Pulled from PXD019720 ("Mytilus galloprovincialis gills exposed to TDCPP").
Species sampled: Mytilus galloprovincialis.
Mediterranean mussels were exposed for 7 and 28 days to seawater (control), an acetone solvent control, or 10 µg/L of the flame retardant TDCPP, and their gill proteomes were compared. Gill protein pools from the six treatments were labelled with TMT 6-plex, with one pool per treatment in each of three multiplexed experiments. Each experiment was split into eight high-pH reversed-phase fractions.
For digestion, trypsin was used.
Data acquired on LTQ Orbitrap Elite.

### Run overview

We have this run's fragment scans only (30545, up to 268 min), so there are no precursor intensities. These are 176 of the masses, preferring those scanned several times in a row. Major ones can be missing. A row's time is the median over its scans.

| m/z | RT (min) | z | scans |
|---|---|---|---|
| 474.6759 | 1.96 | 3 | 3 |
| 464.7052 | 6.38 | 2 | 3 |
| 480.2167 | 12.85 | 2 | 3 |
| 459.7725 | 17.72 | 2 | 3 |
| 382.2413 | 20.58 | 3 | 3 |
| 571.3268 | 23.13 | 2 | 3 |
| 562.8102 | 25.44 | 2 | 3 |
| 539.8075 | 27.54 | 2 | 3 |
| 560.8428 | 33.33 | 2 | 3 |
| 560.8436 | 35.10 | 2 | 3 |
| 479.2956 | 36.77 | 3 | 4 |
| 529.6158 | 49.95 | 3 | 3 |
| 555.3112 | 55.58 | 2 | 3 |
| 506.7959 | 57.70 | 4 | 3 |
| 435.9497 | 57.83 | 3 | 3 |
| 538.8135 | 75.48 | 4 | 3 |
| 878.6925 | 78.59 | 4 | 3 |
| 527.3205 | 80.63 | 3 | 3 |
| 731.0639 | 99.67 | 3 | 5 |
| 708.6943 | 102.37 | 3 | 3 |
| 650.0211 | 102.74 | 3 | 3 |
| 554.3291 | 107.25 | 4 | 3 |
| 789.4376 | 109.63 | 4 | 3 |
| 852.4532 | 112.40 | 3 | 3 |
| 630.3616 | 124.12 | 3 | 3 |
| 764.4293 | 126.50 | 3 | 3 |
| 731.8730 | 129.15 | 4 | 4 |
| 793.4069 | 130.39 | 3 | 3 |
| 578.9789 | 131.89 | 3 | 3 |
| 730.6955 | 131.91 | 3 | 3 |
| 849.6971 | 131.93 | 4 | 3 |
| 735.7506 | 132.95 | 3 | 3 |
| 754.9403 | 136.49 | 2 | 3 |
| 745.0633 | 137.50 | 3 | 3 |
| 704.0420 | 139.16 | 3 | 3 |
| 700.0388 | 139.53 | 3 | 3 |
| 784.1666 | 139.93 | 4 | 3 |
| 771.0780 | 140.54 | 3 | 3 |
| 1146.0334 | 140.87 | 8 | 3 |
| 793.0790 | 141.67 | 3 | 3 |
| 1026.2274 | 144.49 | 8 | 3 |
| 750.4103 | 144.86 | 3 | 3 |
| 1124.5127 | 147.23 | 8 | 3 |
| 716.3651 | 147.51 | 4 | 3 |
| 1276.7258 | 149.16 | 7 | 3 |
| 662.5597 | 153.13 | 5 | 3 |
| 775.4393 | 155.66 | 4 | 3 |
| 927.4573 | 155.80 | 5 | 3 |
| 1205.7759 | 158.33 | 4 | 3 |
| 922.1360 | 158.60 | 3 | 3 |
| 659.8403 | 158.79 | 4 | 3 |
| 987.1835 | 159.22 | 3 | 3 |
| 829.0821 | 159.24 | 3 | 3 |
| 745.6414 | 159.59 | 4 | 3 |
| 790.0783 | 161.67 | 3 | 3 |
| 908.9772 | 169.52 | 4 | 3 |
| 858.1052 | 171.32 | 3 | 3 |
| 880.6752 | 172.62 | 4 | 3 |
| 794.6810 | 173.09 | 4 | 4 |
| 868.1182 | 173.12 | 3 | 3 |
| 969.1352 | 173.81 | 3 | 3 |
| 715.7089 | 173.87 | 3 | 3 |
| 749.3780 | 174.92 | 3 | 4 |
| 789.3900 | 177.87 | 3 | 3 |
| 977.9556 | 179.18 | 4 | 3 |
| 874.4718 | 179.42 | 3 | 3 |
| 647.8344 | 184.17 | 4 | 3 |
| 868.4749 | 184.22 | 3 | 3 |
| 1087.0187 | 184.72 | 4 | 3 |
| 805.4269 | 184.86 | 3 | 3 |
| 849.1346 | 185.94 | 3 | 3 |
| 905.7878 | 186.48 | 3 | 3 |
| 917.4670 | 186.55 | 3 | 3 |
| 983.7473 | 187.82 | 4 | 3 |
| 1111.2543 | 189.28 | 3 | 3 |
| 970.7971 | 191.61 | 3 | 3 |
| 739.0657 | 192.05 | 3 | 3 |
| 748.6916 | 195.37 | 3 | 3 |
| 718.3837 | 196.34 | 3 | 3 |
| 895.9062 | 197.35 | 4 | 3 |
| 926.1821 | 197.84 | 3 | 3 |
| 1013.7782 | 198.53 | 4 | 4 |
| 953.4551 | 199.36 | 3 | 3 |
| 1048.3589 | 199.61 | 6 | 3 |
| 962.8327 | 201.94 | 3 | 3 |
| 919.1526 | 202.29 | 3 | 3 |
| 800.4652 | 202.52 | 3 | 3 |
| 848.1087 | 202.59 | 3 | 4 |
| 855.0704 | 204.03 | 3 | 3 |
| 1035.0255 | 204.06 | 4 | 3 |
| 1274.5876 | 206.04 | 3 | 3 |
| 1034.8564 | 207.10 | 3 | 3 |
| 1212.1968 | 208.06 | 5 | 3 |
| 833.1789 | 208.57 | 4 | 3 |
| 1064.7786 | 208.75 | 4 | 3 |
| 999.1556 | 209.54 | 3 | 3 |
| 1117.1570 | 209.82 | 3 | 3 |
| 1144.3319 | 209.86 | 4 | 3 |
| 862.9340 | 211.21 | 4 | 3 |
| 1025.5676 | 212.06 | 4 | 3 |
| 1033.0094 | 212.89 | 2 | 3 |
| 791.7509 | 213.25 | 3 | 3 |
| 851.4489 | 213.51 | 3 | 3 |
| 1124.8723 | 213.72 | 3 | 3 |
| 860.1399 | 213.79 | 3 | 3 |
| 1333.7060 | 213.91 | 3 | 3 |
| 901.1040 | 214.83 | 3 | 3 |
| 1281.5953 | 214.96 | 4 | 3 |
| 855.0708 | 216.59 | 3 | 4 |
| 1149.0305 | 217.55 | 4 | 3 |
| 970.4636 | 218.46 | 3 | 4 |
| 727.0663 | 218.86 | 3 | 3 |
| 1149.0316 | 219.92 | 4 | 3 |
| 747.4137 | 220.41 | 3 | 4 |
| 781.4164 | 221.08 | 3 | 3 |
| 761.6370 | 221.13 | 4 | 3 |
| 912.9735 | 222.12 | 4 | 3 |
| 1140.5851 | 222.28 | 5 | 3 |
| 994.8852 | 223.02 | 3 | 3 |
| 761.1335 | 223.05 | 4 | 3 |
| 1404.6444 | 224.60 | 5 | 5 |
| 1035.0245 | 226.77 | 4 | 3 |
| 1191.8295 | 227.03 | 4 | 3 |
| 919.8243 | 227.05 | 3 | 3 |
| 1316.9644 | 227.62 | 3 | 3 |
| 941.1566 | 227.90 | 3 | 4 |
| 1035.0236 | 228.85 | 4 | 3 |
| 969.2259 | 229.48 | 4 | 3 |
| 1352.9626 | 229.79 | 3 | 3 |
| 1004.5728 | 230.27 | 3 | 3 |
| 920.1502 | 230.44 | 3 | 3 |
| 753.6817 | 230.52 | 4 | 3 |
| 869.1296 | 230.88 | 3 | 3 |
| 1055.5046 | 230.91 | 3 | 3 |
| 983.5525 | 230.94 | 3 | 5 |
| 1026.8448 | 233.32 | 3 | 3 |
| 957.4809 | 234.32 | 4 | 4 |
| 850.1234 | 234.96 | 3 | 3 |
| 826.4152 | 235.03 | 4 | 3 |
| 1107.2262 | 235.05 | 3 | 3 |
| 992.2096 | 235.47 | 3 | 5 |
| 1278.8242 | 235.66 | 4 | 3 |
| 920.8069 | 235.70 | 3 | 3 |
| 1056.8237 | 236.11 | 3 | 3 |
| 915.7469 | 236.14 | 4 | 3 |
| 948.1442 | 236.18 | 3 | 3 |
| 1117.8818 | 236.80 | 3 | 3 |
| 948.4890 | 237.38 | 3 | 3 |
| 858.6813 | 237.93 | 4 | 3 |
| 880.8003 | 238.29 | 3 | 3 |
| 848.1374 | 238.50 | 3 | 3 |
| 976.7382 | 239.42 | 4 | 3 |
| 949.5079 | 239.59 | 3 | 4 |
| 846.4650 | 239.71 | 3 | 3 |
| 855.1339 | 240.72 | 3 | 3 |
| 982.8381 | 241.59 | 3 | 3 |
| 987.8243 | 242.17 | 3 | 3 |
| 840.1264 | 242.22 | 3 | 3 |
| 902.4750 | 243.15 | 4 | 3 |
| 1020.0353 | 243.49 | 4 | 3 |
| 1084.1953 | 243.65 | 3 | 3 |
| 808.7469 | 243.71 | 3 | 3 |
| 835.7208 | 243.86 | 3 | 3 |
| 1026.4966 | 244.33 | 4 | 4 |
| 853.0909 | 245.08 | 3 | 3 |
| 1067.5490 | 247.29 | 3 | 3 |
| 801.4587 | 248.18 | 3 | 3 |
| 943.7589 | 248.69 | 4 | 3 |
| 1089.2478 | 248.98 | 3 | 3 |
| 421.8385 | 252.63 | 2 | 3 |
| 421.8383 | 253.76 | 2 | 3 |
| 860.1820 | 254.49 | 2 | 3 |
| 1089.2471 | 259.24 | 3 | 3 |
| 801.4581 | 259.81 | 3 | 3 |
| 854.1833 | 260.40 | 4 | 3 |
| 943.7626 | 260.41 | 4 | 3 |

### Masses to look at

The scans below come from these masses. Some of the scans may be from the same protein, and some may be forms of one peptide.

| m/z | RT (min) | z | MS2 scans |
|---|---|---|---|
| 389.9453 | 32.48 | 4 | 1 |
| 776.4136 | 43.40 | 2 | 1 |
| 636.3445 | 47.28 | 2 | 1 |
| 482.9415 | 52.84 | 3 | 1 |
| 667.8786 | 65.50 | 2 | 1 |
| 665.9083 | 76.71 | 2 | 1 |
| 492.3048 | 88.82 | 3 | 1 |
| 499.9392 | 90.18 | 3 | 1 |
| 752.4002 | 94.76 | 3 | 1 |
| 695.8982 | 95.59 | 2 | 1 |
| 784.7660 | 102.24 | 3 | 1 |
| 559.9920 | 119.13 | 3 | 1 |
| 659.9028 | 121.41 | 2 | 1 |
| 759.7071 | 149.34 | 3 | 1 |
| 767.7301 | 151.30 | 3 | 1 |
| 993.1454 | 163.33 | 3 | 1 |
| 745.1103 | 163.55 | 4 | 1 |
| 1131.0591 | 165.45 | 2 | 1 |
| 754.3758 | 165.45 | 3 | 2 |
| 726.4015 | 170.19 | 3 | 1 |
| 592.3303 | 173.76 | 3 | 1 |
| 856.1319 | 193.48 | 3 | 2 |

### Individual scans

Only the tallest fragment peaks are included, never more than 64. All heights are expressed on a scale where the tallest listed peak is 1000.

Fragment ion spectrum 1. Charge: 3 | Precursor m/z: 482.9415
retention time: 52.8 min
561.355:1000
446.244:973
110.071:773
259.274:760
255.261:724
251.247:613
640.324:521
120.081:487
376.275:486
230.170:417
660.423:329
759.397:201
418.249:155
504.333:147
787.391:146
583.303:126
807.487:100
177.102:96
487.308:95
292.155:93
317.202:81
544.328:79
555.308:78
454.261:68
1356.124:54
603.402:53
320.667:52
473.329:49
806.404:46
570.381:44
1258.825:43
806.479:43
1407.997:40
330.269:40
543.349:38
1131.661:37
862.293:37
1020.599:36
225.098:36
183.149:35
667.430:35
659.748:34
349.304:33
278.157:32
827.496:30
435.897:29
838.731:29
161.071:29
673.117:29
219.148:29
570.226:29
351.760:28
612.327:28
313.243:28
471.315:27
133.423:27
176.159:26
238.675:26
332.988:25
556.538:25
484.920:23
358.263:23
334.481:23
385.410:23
Assignment: [TMT6plex]-SEHGFVGQK[TMT6plex], firm, 99%
Explained peaks:
  376.275 y1
  504.333 y2
  561.355 y3
  660.423 y4
  807.487 y5
  317.202 b1
  446.244 b2
  583.303 b3
  292.155 b3++
  640.324 b4
  320.667 b4++
  787.391 b5
  358.263 y1-H2O
  487.308 y2-NH3
  544.328 y3-NH3
  418.249 a2
  555.308 a3
  612.327 a4
  759.397 a5
  110.071 immonium H
  120.081 immonium F
  230.170 tag ion

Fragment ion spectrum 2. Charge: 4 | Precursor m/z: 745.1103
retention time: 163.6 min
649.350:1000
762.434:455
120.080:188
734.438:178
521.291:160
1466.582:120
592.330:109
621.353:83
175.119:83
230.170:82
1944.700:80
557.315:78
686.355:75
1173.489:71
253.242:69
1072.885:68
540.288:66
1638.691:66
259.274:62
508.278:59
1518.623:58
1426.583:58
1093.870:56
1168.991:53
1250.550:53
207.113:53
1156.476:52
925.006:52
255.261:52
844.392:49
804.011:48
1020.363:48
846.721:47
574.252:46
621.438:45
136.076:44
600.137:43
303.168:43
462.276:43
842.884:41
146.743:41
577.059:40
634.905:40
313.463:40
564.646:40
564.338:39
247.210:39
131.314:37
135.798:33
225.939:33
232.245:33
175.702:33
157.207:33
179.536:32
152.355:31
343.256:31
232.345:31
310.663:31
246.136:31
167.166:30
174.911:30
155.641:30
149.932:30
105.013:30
Assignment: [TMT6plex]-AYGAGILSSFGEIEYC[Carbamidomethyl]QTDEPERR, good, 90%
Explained peaks:
  175.119 y1
  557.315 y4
  686.355 y5
  521.291 b3
  592.330 b4
  649.350 b5
  762.434 b6
  540.288 y4-NH3
  1173.489 y9-NH3
  564.338 a4
  621.353 a5
  734.438 a6
  120.080 immonium F
  136.076 immonium Y
  230.170 tag ion

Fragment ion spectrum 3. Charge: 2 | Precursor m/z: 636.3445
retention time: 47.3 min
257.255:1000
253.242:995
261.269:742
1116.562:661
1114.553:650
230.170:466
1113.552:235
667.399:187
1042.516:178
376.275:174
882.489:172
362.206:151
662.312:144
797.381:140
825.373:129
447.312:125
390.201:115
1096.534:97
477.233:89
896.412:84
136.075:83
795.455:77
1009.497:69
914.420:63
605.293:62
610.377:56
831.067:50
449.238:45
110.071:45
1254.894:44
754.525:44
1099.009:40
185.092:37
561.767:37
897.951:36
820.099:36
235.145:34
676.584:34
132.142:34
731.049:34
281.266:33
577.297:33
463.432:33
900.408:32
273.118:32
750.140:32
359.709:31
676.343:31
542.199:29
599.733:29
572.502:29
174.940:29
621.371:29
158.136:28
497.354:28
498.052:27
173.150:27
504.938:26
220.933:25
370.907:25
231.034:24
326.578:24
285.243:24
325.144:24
Assignment: [TMT6plex]-C[Carbamidomethyl]SQGYAK[TMT6plex], firm, 99%
Explained peaks:
  376.275 y1
  447.312 y2
  610.377 y3
  667.399 y4
  795.455 y5
  882.489 y6
  390.201 b1
  477.233 b2
  605.293 b3
  662.312 b4
  825.373 b5
  896.412 b6
  362.206 a1
  449.238 a2
  577.297 a3
  797.381 a5
  273.118 int SQG
  136.075 immonium Y
  230.170 tag ion

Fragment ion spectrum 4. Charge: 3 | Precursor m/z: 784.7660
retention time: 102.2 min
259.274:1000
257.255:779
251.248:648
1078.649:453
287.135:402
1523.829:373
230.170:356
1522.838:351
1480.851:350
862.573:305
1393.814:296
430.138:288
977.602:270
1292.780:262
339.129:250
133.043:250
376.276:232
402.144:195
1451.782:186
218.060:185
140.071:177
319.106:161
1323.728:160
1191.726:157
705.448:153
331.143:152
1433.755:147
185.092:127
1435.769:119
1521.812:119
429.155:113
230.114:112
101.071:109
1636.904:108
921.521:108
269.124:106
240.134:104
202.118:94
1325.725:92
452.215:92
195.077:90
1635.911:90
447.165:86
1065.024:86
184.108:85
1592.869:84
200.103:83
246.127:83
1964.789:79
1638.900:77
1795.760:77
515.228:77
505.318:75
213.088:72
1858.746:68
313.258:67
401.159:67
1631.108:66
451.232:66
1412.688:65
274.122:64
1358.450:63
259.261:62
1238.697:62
Assignment: QTGC[Carbamidomethyl]LLAQSTTITDK[TMT6plex]EK[TMT6plex], firm, 99%
Explained peaks:
  376.276 y1
  505.318 y2
  862.573 y3
  977.602 y4
  1078.649 y5
  1191.726 y6
  1292.780 y7
  1393.814 y8
  1480.851 y9
  230.114 b2
  287.135 b3
  447.165 b4
  213.088 b2-NH3
  269.124 b3-H2O
  429.155 b4-H2O
  430.138 b4-NH3
  101.071 a1
  202.118 a2
  319.106 int TGC[Carbamidomethyl]
  331.143 int GC[Carbamidomethyl]L
  133.043 immonium C(cam)
  230.170 tag ion

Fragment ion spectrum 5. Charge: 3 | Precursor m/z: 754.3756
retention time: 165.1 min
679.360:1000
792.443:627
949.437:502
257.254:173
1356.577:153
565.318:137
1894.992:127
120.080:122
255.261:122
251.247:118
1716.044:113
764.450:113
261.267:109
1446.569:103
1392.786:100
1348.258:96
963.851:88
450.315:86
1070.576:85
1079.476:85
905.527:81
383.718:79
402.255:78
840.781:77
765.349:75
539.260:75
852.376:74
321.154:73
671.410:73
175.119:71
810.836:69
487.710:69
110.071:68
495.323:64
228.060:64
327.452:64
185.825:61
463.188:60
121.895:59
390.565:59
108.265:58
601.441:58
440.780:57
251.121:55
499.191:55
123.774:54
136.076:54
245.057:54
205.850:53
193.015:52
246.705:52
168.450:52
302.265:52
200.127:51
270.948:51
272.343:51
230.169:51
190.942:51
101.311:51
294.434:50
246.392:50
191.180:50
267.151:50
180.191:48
Assignment: [TMT6plex]-ATYNIIFMEPSPEGGSYR, firm, 99%
Explained peaks:
  175.119 y1
  539.260 y5
  765.349 y7
  852.376 y8
  949.437 y9
  1356.577 y12
  402.255 b2
  565.318 b3
  679.360 b4
  792.443 b5
  905.527 b6
  321.154 y2-NH3
  764.450 a5
  120.080 immonium F
  136.076 immonium Y
  230.169 tag ion

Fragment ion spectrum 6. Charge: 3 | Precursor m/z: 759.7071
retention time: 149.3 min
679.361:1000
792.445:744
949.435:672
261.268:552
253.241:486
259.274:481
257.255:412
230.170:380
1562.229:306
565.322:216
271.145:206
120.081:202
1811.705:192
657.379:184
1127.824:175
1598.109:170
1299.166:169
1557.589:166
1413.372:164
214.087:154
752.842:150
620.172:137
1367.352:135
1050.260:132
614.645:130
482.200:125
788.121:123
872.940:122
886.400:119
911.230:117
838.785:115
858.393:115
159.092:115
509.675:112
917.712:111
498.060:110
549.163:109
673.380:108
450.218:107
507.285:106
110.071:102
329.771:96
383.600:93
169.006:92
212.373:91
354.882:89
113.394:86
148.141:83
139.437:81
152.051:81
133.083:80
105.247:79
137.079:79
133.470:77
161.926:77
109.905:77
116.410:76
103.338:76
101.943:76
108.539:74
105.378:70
Against scan 5, the neutral mass is about 15.99 Da heavier. Shared peaks include scan 5's b3, b4, b5 and y9.
Assignment: [TMT6plex]-ATYNIIFM[Oxidation]EPSPEGGSYR, tentative, 60%
Explained peaks:
  949.435 y9
  565.322 b3
  679.361 b4
  792.445 b5
  120.081 immonium F
  230.170 tag ion

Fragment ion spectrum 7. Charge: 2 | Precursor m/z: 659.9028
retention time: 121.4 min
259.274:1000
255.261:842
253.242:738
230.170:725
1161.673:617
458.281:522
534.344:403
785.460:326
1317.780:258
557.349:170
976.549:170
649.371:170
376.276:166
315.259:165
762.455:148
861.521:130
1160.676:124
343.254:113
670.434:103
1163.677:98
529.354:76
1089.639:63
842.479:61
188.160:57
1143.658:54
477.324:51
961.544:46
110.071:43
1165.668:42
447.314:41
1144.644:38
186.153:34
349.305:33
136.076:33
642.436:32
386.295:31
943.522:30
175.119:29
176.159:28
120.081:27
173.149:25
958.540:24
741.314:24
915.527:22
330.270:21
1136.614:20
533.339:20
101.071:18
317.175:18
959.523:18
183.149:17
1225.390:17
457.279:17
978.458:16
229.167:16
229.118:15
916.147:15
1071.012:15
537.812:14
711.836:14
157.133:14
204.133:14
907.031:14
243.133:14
Assignment: [TMT6plex]-IDVIDGTK[TMT6plex], firm, 99%
Explained peaks:
  376.276 y1
  477.324 y2
  534.344 y3
  649.371 y4
  762.455 y5
  861.521 y6
  976.549 y7
  343.254 b1
  458.281 b2
  557.349 b3
  670.434 b4
  785.460 b5
  842.479 b6
  943.522 b7
  958.540 y7-H2O
  959.523 y7-NH3
  315.259 a1
  529.354 a3
  642.436 a4
  915.527 a7
  230.170 tag ion

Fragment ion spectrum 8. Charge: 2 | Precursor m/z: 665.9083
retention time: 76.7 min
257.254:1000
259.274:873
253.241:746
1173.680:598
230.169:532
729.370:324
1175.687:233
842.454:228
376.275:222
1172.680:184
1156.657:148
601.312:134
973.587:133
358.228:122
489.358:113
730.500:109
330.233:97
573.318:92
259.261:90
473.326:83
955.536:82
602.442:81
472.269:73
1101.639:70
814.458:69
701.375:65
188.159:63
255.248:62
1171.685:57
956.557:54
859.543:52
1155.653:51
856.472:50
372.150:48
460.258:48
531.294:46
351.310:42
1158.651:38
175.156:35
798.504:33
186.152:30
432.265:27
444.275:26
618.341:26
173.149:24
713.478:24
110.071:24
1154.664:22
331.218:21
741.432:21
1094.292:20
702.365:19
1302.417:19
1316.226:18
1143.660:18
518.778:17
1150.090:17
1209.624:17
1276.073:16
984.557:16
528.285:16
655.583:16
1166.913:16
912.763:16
Assignment: [TMT6plex]-QNEQILK[TMT6plex], firm, 99%
Explained peaks:
  376.275 y1
  489.358 y2
  602.442 y3
  730.500 y4
  859.543 y5
  973.587 y6
  358.228 b1
  472.269 b2
  601.312 b3
  729.370 b4
  842.454 b5
  955.536 b6
  713.478 y4-NH3
  956.557 y6-NH3
  330.233 a1
  444.275 a2
  573.318 a3
  701.375 a4
  814.458 a5
  372.150 int NEQ
  230.169 tag ion

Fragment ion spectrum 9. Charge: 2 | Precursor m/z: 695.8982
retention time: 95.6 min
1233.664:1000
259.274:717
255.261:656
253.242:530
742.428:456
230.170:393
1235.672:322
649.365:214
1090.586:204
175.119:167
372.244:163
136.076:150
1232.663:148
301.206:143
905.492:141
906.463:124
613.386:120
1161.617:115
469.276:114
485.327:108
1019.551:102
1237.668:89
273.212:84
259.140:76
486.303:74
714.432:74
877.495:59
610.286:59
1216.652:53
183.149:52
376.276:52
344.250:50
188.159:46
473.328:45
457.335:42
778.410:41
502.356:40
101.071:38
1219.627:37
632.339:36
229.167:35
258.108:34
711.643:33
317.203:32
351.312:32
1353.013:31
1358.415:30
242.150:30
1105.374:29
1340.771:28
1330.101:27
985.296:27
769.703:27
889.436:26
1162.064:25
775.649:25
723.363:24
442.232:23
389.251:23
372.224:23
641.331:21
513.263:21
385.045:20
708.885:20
Assignment: [TMT6plex]-AAIQEYPITR, firm, 99%
Explained peaks:
  175.119 y1
  389.251 y3
  486.303 y4
  649.365 y5
  778.410 y6
  906.463 y7
  1019.551 y8
  1090.586 y9
  301.206 b1
  372.244 b2
  485.327 b3
  613.386 b4
  742.428 b5
  905.492 b6
  259.140 y2-NH3
  372.224 y3-NH3
  469.276 y4-NH3
  632.339 y5-NH3
  889.436 y7-NH3
  273.212 a1
  344.250 a2
  457.335 a3
  714.432 a5
  877.495 a6
  442.232 int AIQE
  101.071 immonium Q
  136.076 immonium Y
  230.170 tag ion

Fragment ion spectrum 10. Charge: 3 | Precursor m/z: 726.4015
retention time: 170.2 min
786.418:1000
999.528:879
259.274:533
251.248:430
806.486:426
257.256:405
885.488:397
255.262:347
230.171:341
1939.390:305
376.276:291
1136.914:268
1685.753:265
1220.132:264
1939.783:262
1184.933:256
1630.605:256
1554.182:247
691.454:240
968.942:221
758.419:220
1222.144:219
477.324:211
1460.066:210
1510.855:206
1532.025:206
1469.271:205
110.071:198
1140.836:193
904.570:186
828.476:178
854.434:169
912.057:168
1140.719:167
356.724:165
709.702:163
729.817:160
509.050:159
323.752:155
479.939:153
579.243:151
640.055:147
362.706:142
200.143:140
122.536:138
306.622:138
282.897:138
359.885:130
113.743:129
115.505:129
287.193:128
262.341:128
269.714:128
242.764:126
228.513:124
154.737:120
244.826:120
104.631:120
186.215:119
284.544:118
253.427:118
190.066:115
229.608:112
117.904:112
Assignment: [TMT6plex]-ELQGEVNMLQDTLTK[TMT6plex], firm, 99%
Explained peaks:
  376.276 y1
  477.324 y2
  691.454 y4
  806.486 y5
  786.418 b5
  885.488 b6
  999.528 b7
  287.193 y3-NH3++
  758.419 a5
  230.171 tag ion

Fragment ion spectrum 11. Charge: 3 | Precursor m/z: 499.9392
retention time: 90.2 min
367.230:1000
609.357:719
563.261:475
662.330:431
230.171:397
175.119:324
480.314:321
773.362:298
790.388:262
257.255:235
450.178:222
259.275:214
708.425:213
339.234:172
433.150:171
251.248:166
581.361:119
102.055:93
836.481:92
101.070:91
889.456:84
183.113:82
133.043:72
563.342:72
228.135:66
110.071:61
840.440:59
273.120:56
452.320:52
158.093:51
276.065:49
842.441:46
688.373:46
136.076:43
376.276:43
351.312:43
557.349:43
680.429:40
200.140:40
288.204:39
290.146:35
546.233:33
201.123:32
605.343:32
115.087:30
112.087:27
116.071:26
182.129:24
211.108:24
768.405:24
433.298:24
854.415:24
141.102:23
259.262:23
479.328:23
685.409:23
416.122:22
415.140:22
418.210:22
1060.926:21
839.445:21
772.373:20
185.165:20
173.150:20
Assignment: [TMT6plex]-HIEVQVLC[Carbamidomethyl]DR, firm, 99%
Explained peaks:
  175.119 y1
  290.146 y2
  450.178 y3
  563.261 y4
  662.330 y5
  790.388 y6
  889.456 y7
  367.230 b1
  480.314 b2
  609.357 b3
  708.425 b4
  836.481 b5
  158.093 y1-NH3
  273.120 y2-NH3
  433.150 y3-NH3
  546.233 y4-NH3
  772.373 y6-H2O
  773.362 y6-NH3
  339.234 a1
  452.320 a2
  581.361 a3
  680.429 a4
  200.140 int VQ-CO
  228.135 int VQ
  276.065 int C[Carbamidomethyl]D
  101.070 immonium Q
  102.055 immonium E
  110.071 immonium H
  112.087 immonium R-NH3
  133.043 immonium C(cam)
  230.171 tag ion

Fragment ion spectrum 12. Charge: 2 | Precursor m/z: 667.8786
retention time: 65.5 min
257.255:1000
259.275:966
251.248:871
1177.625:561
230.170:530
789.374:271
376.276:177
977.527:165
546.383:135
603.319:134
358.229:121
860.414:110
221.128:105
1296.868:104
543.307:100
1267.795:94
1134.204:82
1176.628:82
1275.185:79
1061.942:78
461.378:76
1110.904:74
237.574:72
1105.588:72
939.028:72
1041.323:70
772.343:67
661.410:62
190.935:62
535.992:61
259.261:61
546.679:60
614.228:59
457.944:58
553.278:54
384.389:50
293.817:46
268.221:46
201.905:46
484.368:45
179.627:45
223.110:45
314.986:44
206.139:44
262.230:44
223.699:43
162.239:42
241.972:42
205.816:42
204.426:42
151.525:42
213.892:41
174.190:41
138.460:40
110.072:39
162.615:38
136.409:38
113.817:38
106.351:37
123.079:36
Assignment: [TMT6plex]-QGQMDAVK[TMT6plex], good, 85%
Explained peaks:
  376.276 y1
  546.383 y3
  661.410 y4
  977.527 y7
  358.229 b1
  543.307 b3
  789.374 b5
  860.414 b6
  772.343 b5-NH3
  230.170 tag ion

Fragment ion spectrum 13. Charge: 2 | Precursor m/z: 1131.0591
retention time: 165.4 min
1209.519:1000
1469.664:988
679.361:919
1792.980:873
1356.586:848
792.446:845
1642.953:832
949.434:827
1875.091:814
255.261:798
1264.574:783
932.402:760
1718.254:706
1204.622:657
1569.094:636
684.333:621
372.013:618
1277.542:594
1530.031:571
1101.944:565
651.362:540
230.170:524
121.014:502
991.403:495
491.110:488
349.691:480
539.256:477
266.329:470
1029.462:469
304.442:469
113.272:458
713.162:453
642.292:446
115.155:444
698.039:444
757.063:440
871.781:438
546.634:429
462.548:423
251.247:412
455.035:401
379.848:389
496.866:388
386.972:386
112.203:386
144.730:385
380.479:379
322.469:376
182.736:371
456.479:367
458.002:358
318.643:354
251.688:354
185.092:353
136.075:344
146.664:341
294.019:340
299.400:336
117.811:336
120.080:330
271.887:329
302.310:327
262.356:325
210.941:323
The same neutral mass as scan 5, in a different charge state and at about the same time. Shared peaks include that scan's b4, b5, y5, y9 and y12.
Assignment: [TMT6plex]-ATYNIIFMEPSPEGGSYR, good, 90%
Explained peaks:
  539.256 y5
  949.434 y9
  1209.519 y11
  1356.586 y12
  1469.664 y13
  679.361 b4
  792.446 b5
  932.402 y9-NH3
  651.362 a4
  120.080 immonium F
  136.075 immonium Y
  230.170 tag ion

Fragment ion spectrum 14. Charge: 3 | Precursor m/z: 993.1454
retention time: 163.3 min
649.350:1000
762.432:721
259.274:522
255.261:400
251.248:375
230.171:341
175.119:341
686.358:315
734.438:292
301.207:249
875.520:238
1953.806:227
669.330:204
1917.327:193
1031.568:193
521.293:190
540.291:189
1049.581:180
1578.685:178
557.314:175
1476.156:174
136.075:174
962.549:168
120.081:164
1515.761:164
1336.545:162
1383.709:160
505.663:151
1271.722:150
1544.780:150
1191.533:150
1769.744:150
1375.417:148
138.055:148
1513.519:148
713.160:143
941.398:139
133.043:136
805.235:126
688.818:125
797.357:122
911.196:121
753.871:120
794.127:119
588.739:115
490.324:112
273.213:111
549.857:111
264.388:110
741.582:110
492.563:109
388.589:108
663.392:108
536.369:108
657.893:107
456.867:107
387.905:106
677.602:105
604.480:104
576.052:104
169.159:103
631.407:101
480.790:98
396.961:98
The same neutral mass as scan 2, at another charge and at about the same time. Shared peaks include that scan's b3, b5, b6, y1, y4 and y5.
Assignment: [TMT6plex]-AYGAGILSSFGEIEYC[Carbamidomethyl]QTDEPERR, good, 90%
Explained peaks:
  175.119 y1
  557.314 y4
  686.358 y5
  301.207 b1
  521.293 b3
  649.350 b5
  762.432 b6
  875.520 b7
  962.549 b8
  1049.581 b9
  540.291 y4-NH3
  669.330 y5-NH3
  1578.685 y12-NH3
  1031.568 b9-H2O
  273.213 a1
  734.438 a6
  120.081 immonium F
  133.043 immonium C(cam)
  136.075 immonium Y
  230.171 tag ion

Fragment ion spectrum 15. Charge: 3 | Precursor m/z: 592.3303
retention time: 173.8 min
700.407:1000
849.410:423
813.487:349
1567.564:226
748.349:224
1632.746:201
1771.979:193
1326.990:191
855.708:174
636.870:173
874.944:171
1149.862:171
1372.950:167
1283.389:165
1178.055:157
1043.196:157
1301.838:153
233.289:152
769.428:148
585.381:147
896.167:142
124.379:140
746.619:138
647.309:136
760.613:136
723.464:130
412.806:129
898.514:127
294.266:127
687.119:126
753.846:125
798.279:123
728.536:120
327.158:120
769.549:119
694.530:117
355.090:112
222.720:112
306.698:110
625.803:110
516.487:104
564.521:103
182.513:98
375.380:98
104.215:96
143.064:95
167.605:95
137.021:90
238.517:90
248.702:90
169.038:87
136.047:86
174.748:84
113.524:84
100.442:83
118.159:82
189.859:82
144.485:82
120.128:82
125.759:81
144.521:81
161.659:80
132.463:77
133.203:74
Assignment: [TMT6plex]-ELLDLITTEQQSR, firm, 99%
Explained peaks:
  647.309 y5
  748.349 y6
  849.410 y7
  585.381 b3
  700.407 b4
  813.487 b5

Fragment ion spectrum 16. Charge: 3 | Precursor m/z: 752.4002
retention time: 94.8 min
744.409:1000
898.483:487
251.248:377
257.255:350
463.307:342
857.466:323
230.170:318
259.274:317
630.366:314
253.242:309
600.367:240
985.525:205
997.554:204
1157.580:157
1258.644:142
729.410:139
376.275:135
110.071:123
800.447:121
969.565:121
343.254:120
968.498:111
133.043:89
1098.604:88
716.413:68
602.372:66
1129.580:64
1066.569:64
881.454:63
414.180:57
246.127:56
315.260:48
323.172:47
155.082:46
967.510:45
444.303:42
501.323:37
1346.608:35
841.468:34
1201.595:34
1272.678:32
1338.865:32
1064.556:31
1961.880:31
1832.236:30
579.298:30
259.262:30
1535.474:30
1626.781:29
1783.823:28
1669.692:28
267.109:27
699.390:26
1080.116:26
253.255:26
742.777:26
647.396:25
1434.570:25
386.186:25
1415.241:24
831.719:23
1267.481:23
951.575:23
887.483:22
Assignment: [TMT6plex]-ITGENPGVC[Carbamidomethyl]IQGAEHSK[TMT6plex], firm, 99%
Explained peaks:
  376.275 y1
  463.307 y2
  600.367 y3
  729.410 y4
  800.447 y5
  857.466 y6
  985.525 y7
  1098.604 y8
  1258.644 y9
  343.254 b1
  444.303 b2
  501.323 b3
  630.366 b4
  744.409 b5
  841.468 b6
  898.483 b7
  997.554 b8
  1157.580 b9
  967.510 y7-H2O
  968.498 y7-NH3
  881.454 b7-NH3
  315.260 a1
  602.372 a4
  716.413 a5
  1129.580 a9
  155.082 int PG
  267.109 int EH
  414.180 int PGVC[Carbamidomethyl]
  110.071 immonium H
  133.043 immonium C(cam)
  230.170 tag ion

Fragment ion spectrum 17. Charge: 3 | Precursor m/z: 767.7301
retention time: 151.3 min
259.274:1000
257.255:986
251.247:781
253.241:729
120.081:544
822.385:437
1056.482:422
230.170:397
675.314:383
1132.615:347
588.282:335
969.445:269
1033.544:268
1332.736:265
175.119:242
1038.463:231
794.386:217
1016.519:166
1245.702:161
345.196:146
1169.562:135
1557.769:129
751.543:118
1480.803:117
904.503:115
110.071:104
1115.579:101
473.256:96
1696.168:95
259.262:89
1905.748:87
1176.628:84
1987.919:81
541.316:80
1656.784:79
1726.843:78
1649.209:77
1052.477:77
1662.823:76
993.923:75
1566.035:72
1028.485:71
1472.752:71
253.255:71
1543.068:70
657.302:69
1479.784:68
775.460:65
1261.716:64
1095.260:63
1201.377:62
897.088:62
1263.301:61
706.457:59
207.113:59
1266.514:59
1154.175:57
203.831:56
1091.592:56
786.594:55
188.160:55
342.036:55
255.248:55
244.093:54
Assignment: [TMT6plex]-DQDSFFSLVEENK[TMT6plex]ER, firm, 99%
Explained peaks:
  175.119 y1
  775.460 y4
  904.503 y5
  1033.544 y6
  1132.615 y7
  1245.702 y8
  1332.736 y9
  1479.784 y10
  345.196 b1
  473.256 b2
  588.282 b3
  675.314 b4
  822.385 b5
  969.445 b6
  1056.482 b7
  1169.562 b8
  1016.519 y6-NH3
  1115.579 y7-NH3
  657.302 b4-H2O
  1038.463 b7-H2O
  794.386 a5
  1028.485 a7
  244.093 int QD
  120.081 immonium F
  230.170 tag ion

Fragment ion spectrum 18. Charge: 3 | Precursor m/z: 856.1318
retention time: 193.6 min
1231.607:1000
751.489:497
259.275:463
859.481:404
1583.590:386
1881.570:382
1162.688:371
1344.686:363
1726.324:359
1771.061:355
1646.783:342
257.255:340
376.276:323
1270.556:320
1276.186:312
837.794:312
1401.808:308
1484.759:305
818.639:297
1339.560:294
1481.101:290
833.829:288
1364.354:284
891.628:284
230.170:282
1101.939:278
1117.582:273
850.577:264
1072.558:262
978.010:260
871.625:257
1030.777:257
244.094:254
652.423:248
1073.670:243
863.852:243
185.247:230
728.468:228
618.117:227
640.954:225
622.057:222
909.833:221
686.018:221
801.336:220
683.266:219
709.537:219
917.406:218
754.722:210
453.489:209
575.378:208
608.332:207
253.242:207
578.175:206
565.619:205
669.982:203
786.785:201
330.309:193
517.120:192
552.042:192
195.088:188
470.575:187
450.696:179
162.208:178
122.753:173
Assignment: [TMT6plex]-QTWTLEQDLNEEVVYIK[TMT6plex], good, 90%
Explained peaks:
  376.276 y1
  652.423 y3
  751.489 y4
  859.481 b5
  1231.607 b8
  1344.686 b9
  230.170 tag ion

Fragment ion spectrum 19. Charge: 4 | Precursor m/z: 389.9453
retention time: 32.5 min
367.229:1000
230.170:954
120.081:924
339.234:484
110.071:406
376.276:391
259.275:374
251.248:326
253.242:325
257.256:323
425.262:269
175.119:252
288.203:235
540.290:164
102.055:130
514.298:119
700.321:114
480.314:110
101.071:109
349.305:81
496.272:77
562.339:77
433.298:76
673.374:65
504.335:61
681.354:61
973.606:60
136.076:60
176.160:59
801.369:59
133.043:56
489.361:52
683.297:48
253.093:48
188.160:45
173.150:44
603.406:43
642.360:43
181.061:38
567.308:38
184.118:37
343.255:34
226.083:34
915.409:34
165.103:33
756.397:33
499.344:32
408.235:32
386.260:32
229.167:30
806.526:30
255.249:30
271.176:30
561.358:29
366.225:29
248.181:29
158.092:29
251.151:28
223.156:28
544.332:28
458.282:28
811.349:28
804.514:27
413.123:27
Assignment: [TMT6plex]-HFQNTC[Carbamidomethyl]DHLR, firm, 99%
Explained peaks:
  175.119 y1
  288.203 y2
  425.262 y3
  540.290 y4
  700.321 y5
  801.369 y6
  915.409 y7
  367.229 b1
  184.118 b1++
  514.298 b2
  642.360 b3
  756.397 b4
  158.092 y1-NH3
  271.176 y2-NH3
  408.235 y3-NH3
  683.297 y5-NH3
  339.234 a1
  223.156 int HL-CO
  251.151 int HL
  253.093 int DH
  413.123 int C[Carbamidomethyl]DH
  101.071 immonium Q
  110.071 immonium H
  120.081 immonium F
  133.043 immonium C(cam)
  230.170 tag ion

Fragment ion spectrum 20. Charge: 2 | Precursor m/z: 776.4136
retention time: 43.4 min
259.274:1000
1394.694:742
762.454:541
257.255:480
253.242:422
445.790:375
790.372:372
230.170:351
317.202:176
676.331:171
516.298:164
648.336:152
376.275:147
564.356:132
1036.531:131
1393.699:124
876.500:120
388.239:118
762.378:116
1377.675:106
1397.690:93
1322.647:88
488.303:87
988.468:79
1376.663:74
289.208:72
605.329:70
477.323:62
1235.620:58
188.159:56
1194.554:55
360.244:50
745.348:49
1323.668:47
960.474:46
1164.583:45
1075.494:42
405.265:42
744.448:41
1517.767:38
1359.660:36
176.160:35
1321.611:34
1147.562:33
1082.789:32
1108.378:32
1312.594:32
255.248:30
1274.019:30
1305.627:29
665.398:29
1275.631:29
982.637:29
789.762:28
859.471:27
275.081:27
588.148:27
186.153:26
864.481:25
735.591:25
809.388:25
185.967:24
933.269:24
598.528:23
Assignment: [TMT6plex]-SAQC[Carbamidomethyl]NPTSTK[TMT6plex], firm, 99%
Explained peaks:
  376.275 y1
  477.323 y2
  564.356 y3
  665.398 y4
  762.454 y5
  876.500 y6
  1036.531 y7
  1164.583 y8
  1235.620 y9
  317.202 b1
  388.239 b2
  516.298 b3
  676.331 b4
  790.372 b5
  988.468 b7
  1075.494 b8
  744.448 y5-H2O
  859.471 y6-NH3
  1147.562 y8-NH3
  289.208 a1
  360.244 a2
  488.303 a3
  648.336 a4
  762.378 a5
  960.474 a7
  230.170 tag ion

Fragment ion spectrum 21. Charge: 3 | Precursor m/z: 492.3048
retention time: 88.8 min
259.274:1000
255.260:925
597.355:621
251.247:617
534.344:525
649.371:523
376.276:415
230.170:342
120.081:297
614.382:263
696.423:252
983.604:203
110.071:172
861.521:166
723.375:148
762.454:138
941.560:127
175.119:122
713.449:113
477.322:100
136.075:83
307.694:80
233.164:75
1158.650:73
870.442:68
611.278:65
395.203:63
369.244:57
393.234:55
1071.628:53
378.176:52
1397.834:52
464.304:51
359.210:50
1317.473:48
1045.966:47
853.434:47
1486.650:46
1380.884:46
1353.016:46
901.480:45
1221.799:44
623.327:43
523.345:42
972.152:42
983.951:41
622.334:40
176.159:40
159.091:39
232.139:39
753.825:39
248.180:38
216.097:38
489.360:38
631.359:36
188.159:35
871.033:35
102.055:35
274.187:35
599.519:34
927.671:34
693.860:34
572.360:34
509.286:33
Relative to scan 7, this peptide measures about 156.10 Da heavier. Shared peaks include that scan's y1, y2, y3, y4, y5 and y6. Shifted by that mass: scan 7's b2 to 614.382 (b3 here), b3 to 713.449 (b4 here), b5 to 941.560 (b6 here).
Assignment: [TMT6plex]-RIDVIDGTK[TMT6plex], firm, 99%
Explained peaks:
  376.276 y1
  477.322 y2
  534.344 y3
  649.371 y4
  762.454 y5
  861.521 y6
  614.382 b3
  307.694 b3++
  713.449 b4
  941.560 b6
  631.359 y4-H2O
  1071.628 y8-H2O
  597.355 b3-NH3
  696.423 b4-NH3
  230.170 tag ion

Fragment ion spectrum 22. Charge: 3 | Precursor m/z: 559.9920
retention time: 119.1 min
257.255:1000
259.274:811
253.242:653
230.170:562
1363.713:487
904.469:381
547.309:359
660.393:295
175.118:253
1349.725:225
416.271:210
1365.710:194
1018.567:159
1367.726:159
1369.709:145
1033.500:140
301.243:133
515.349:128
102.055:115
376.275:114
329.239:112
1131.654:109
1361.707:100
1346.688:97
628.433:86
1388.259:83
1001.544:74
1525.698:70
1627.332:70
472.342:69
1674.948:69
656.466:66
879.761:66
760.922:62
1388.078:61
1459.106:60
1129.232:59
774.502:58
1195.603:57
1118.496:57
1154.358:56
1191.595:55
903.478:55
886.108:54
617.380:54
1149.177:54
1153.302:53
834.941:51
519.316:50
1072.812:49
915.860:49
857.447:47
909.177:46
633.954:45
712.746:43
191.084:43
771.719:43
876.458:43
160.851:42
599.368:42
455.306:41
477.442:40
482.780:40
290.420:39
Assignment: [TMT6plex]-VSMLEDEIK[TMT6plex]R, firm, 99%
Explained peaks:
  175.118 y1
  774.502 y4
  1018.567 y6
  1131.654 y7
  1349.725 y9
  329.239 b1
  416.271 b2
  547.309 b3
  660.393 b4
  904.469 b6
  1033.500 b7
  515.349 y2-NH3
  628.433 y3-NH3
  1001.544 y6-NH3
  301.243 a1
  519.316 a3
  102.055 immonium E
  230.170 tag ion

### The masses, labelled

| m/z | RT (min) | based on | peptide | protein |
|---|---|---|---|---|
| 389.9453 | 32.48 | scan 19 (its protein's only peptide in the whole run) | [TMT6plex]-HFQNTC[Carbamidomethyl]DHLR | Vacuolar protein sorting-associated protein 35 (A0A8B6DMH6) (rests on one peptide) |
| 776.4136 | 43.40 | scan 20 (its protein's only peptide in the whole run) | [TMT6plex]-SAQC[Carbamidomethyl]NPTSTK[TMT6plex] | Uncharacterized protein (A0A8B6FVG8) (rests on one peptide) |
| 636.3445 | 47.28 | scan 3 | [TMT6plex]-C[Carbamidomethyl]SQGYAK[TMT6plex] | Protocadherin Fat 4 (A0A8B6E396) |
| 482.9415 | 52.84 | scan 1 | [TMT6plex]-SEHGFVGQK[TMT6plex] | Fascin (A0A8B6FU64) |
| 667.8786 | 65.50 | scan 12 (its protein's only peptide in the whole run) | [TMT6plex]-QGQMDAVK[TMT6plex] | Charged multivesicular body protein 2A (A0A8B6H2P4) (rests on one peptide) |
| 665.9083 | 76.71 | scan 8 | [TMT6plex]-QNEQILK[TMT6plex] | Transporter (A0A8B6D558) |
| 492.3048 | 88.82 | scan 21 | [TMT6plex]-RIDVIDGTK[TMT6plex] | phenylalanine 4-monooxygenase (A0A8B6G0G5) |
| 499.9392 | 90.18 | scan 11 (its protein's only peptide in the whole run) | [TMT6plex]-HIEVQVLC[Carbamidomethyl]DR | propionyl-CoA carboxylase (A0A8B6C0S4) (rests on one peptide) |
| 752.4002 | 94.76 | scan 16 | [TMT6plex]-ITGENPGVC[Carbamidomethyl]IQGAEHSK[TMT6plex] | Protocadherin Fat 4 (A0A8B6E396) |
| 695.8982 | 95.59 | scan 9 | [TMT6plex]-AAIQEYPITR | phenylalanine 4-monooxygenase (A0A8B6G0G5) |
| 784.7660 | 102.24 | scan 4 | QTGC[Carbamidomethyl]LLAQSTTITDK[TMT6plex]EK[TMT6plex] | Fascin (A0A8B6FU64) |
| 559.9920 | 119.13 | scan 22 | [TMT6plex]-VSMLEDEIK[TMT6plex]R | glutamine--fructose-6-phosphate transaminase (isomerizing) (A0A8B6ETS8) |
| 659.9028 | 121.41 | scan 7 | [TMT6plex]-IDVIDGTK[TMT6plex] | phenylalanine 4-monooxygenase (A0A8B6G0G5) |
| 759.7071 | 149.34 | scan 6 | [TMT6plex]-ATYNIIFM[Oxidation]EPSPEGGSYR (uncertain) | Fascin (A0A8B6FU64), if the peptide is right |
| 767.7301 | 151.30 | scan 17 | [TMT6plex]-DQDSFFSLVEENK[TMT6plex]ER | Transporter (A0A8B6D558) |
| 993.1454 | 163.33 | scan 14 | [TMT6plex]-AYGAGILSSFGEIEYC[Carbamidomethyl]QTDEPERR | phenylalanine 4-monooxygenase (A0A8B6G0G5) |
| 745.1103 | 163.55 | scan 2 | [TMT6plex]-AYGAGILSSFGEIEYC[Carbamidomethyl]QTDEPERR | phenylalanine 4-monooxygenase (A0A8B6G0G5) |
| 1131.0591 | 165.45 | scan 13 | [TMT6plex]-ATYNIIFMEPSPEGGSYR | Fascin (A0A8B6FU64) |
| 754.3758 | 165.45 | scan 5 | [TMT6plex]-ATYNIIFMEPSPEGGSYR | Fascin (A0A8B6FU64) |
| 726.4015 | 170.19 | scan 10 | [TMT6plex]-ELQGEVNMLQDTLTK[TMT6plex] | phenylalanine 4-monooxygenase (A0A8B6G0G5) |
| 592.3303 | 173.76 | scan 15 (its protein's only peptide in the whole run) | [TMT6plex]-ELLDLITTEQQSR | Caspase 2 (A0A8B6BZ93) (rests on one peptide) |
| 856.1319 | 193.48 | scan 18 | [TMT6plex]-QTWTLEQDLNEEVVYIK[TMT6plex] | Fascin (A0A8B6FU64) |

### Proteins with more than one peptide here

- Scans 1, 4, 5, 13 and 18: 4 peptides of Fascin (MGAL_10B027908, A0A8B6FU64). These scans cover residues 47-63, 364-380, 395-403 and 415-432 of its 502 residues. Scan 6 may belong here too.
- Scans 2, 7, 9, 10, 14 and 21: 5 peptides of phenylalanine 4-monooxygenase (MGAL_10B034355, A0A8B6G0G5). These scans cover residues 314-337, 344-353, 392-400 and 408-422 of its 428 residues.
- Scans 3 and 16: 2 peptides of Protocadherin Fat 4 (MGAL_10B034326, A0A8B6E396). These scans cover residues 75-81 and 1739-1755 of its 1910 residues.
- Scans 8 and 17: 2 peptides of Transporter (MGAL_10B083936, A0A8B6D558). These scans cover residues 19-25 and 32-46 of its 689 residues.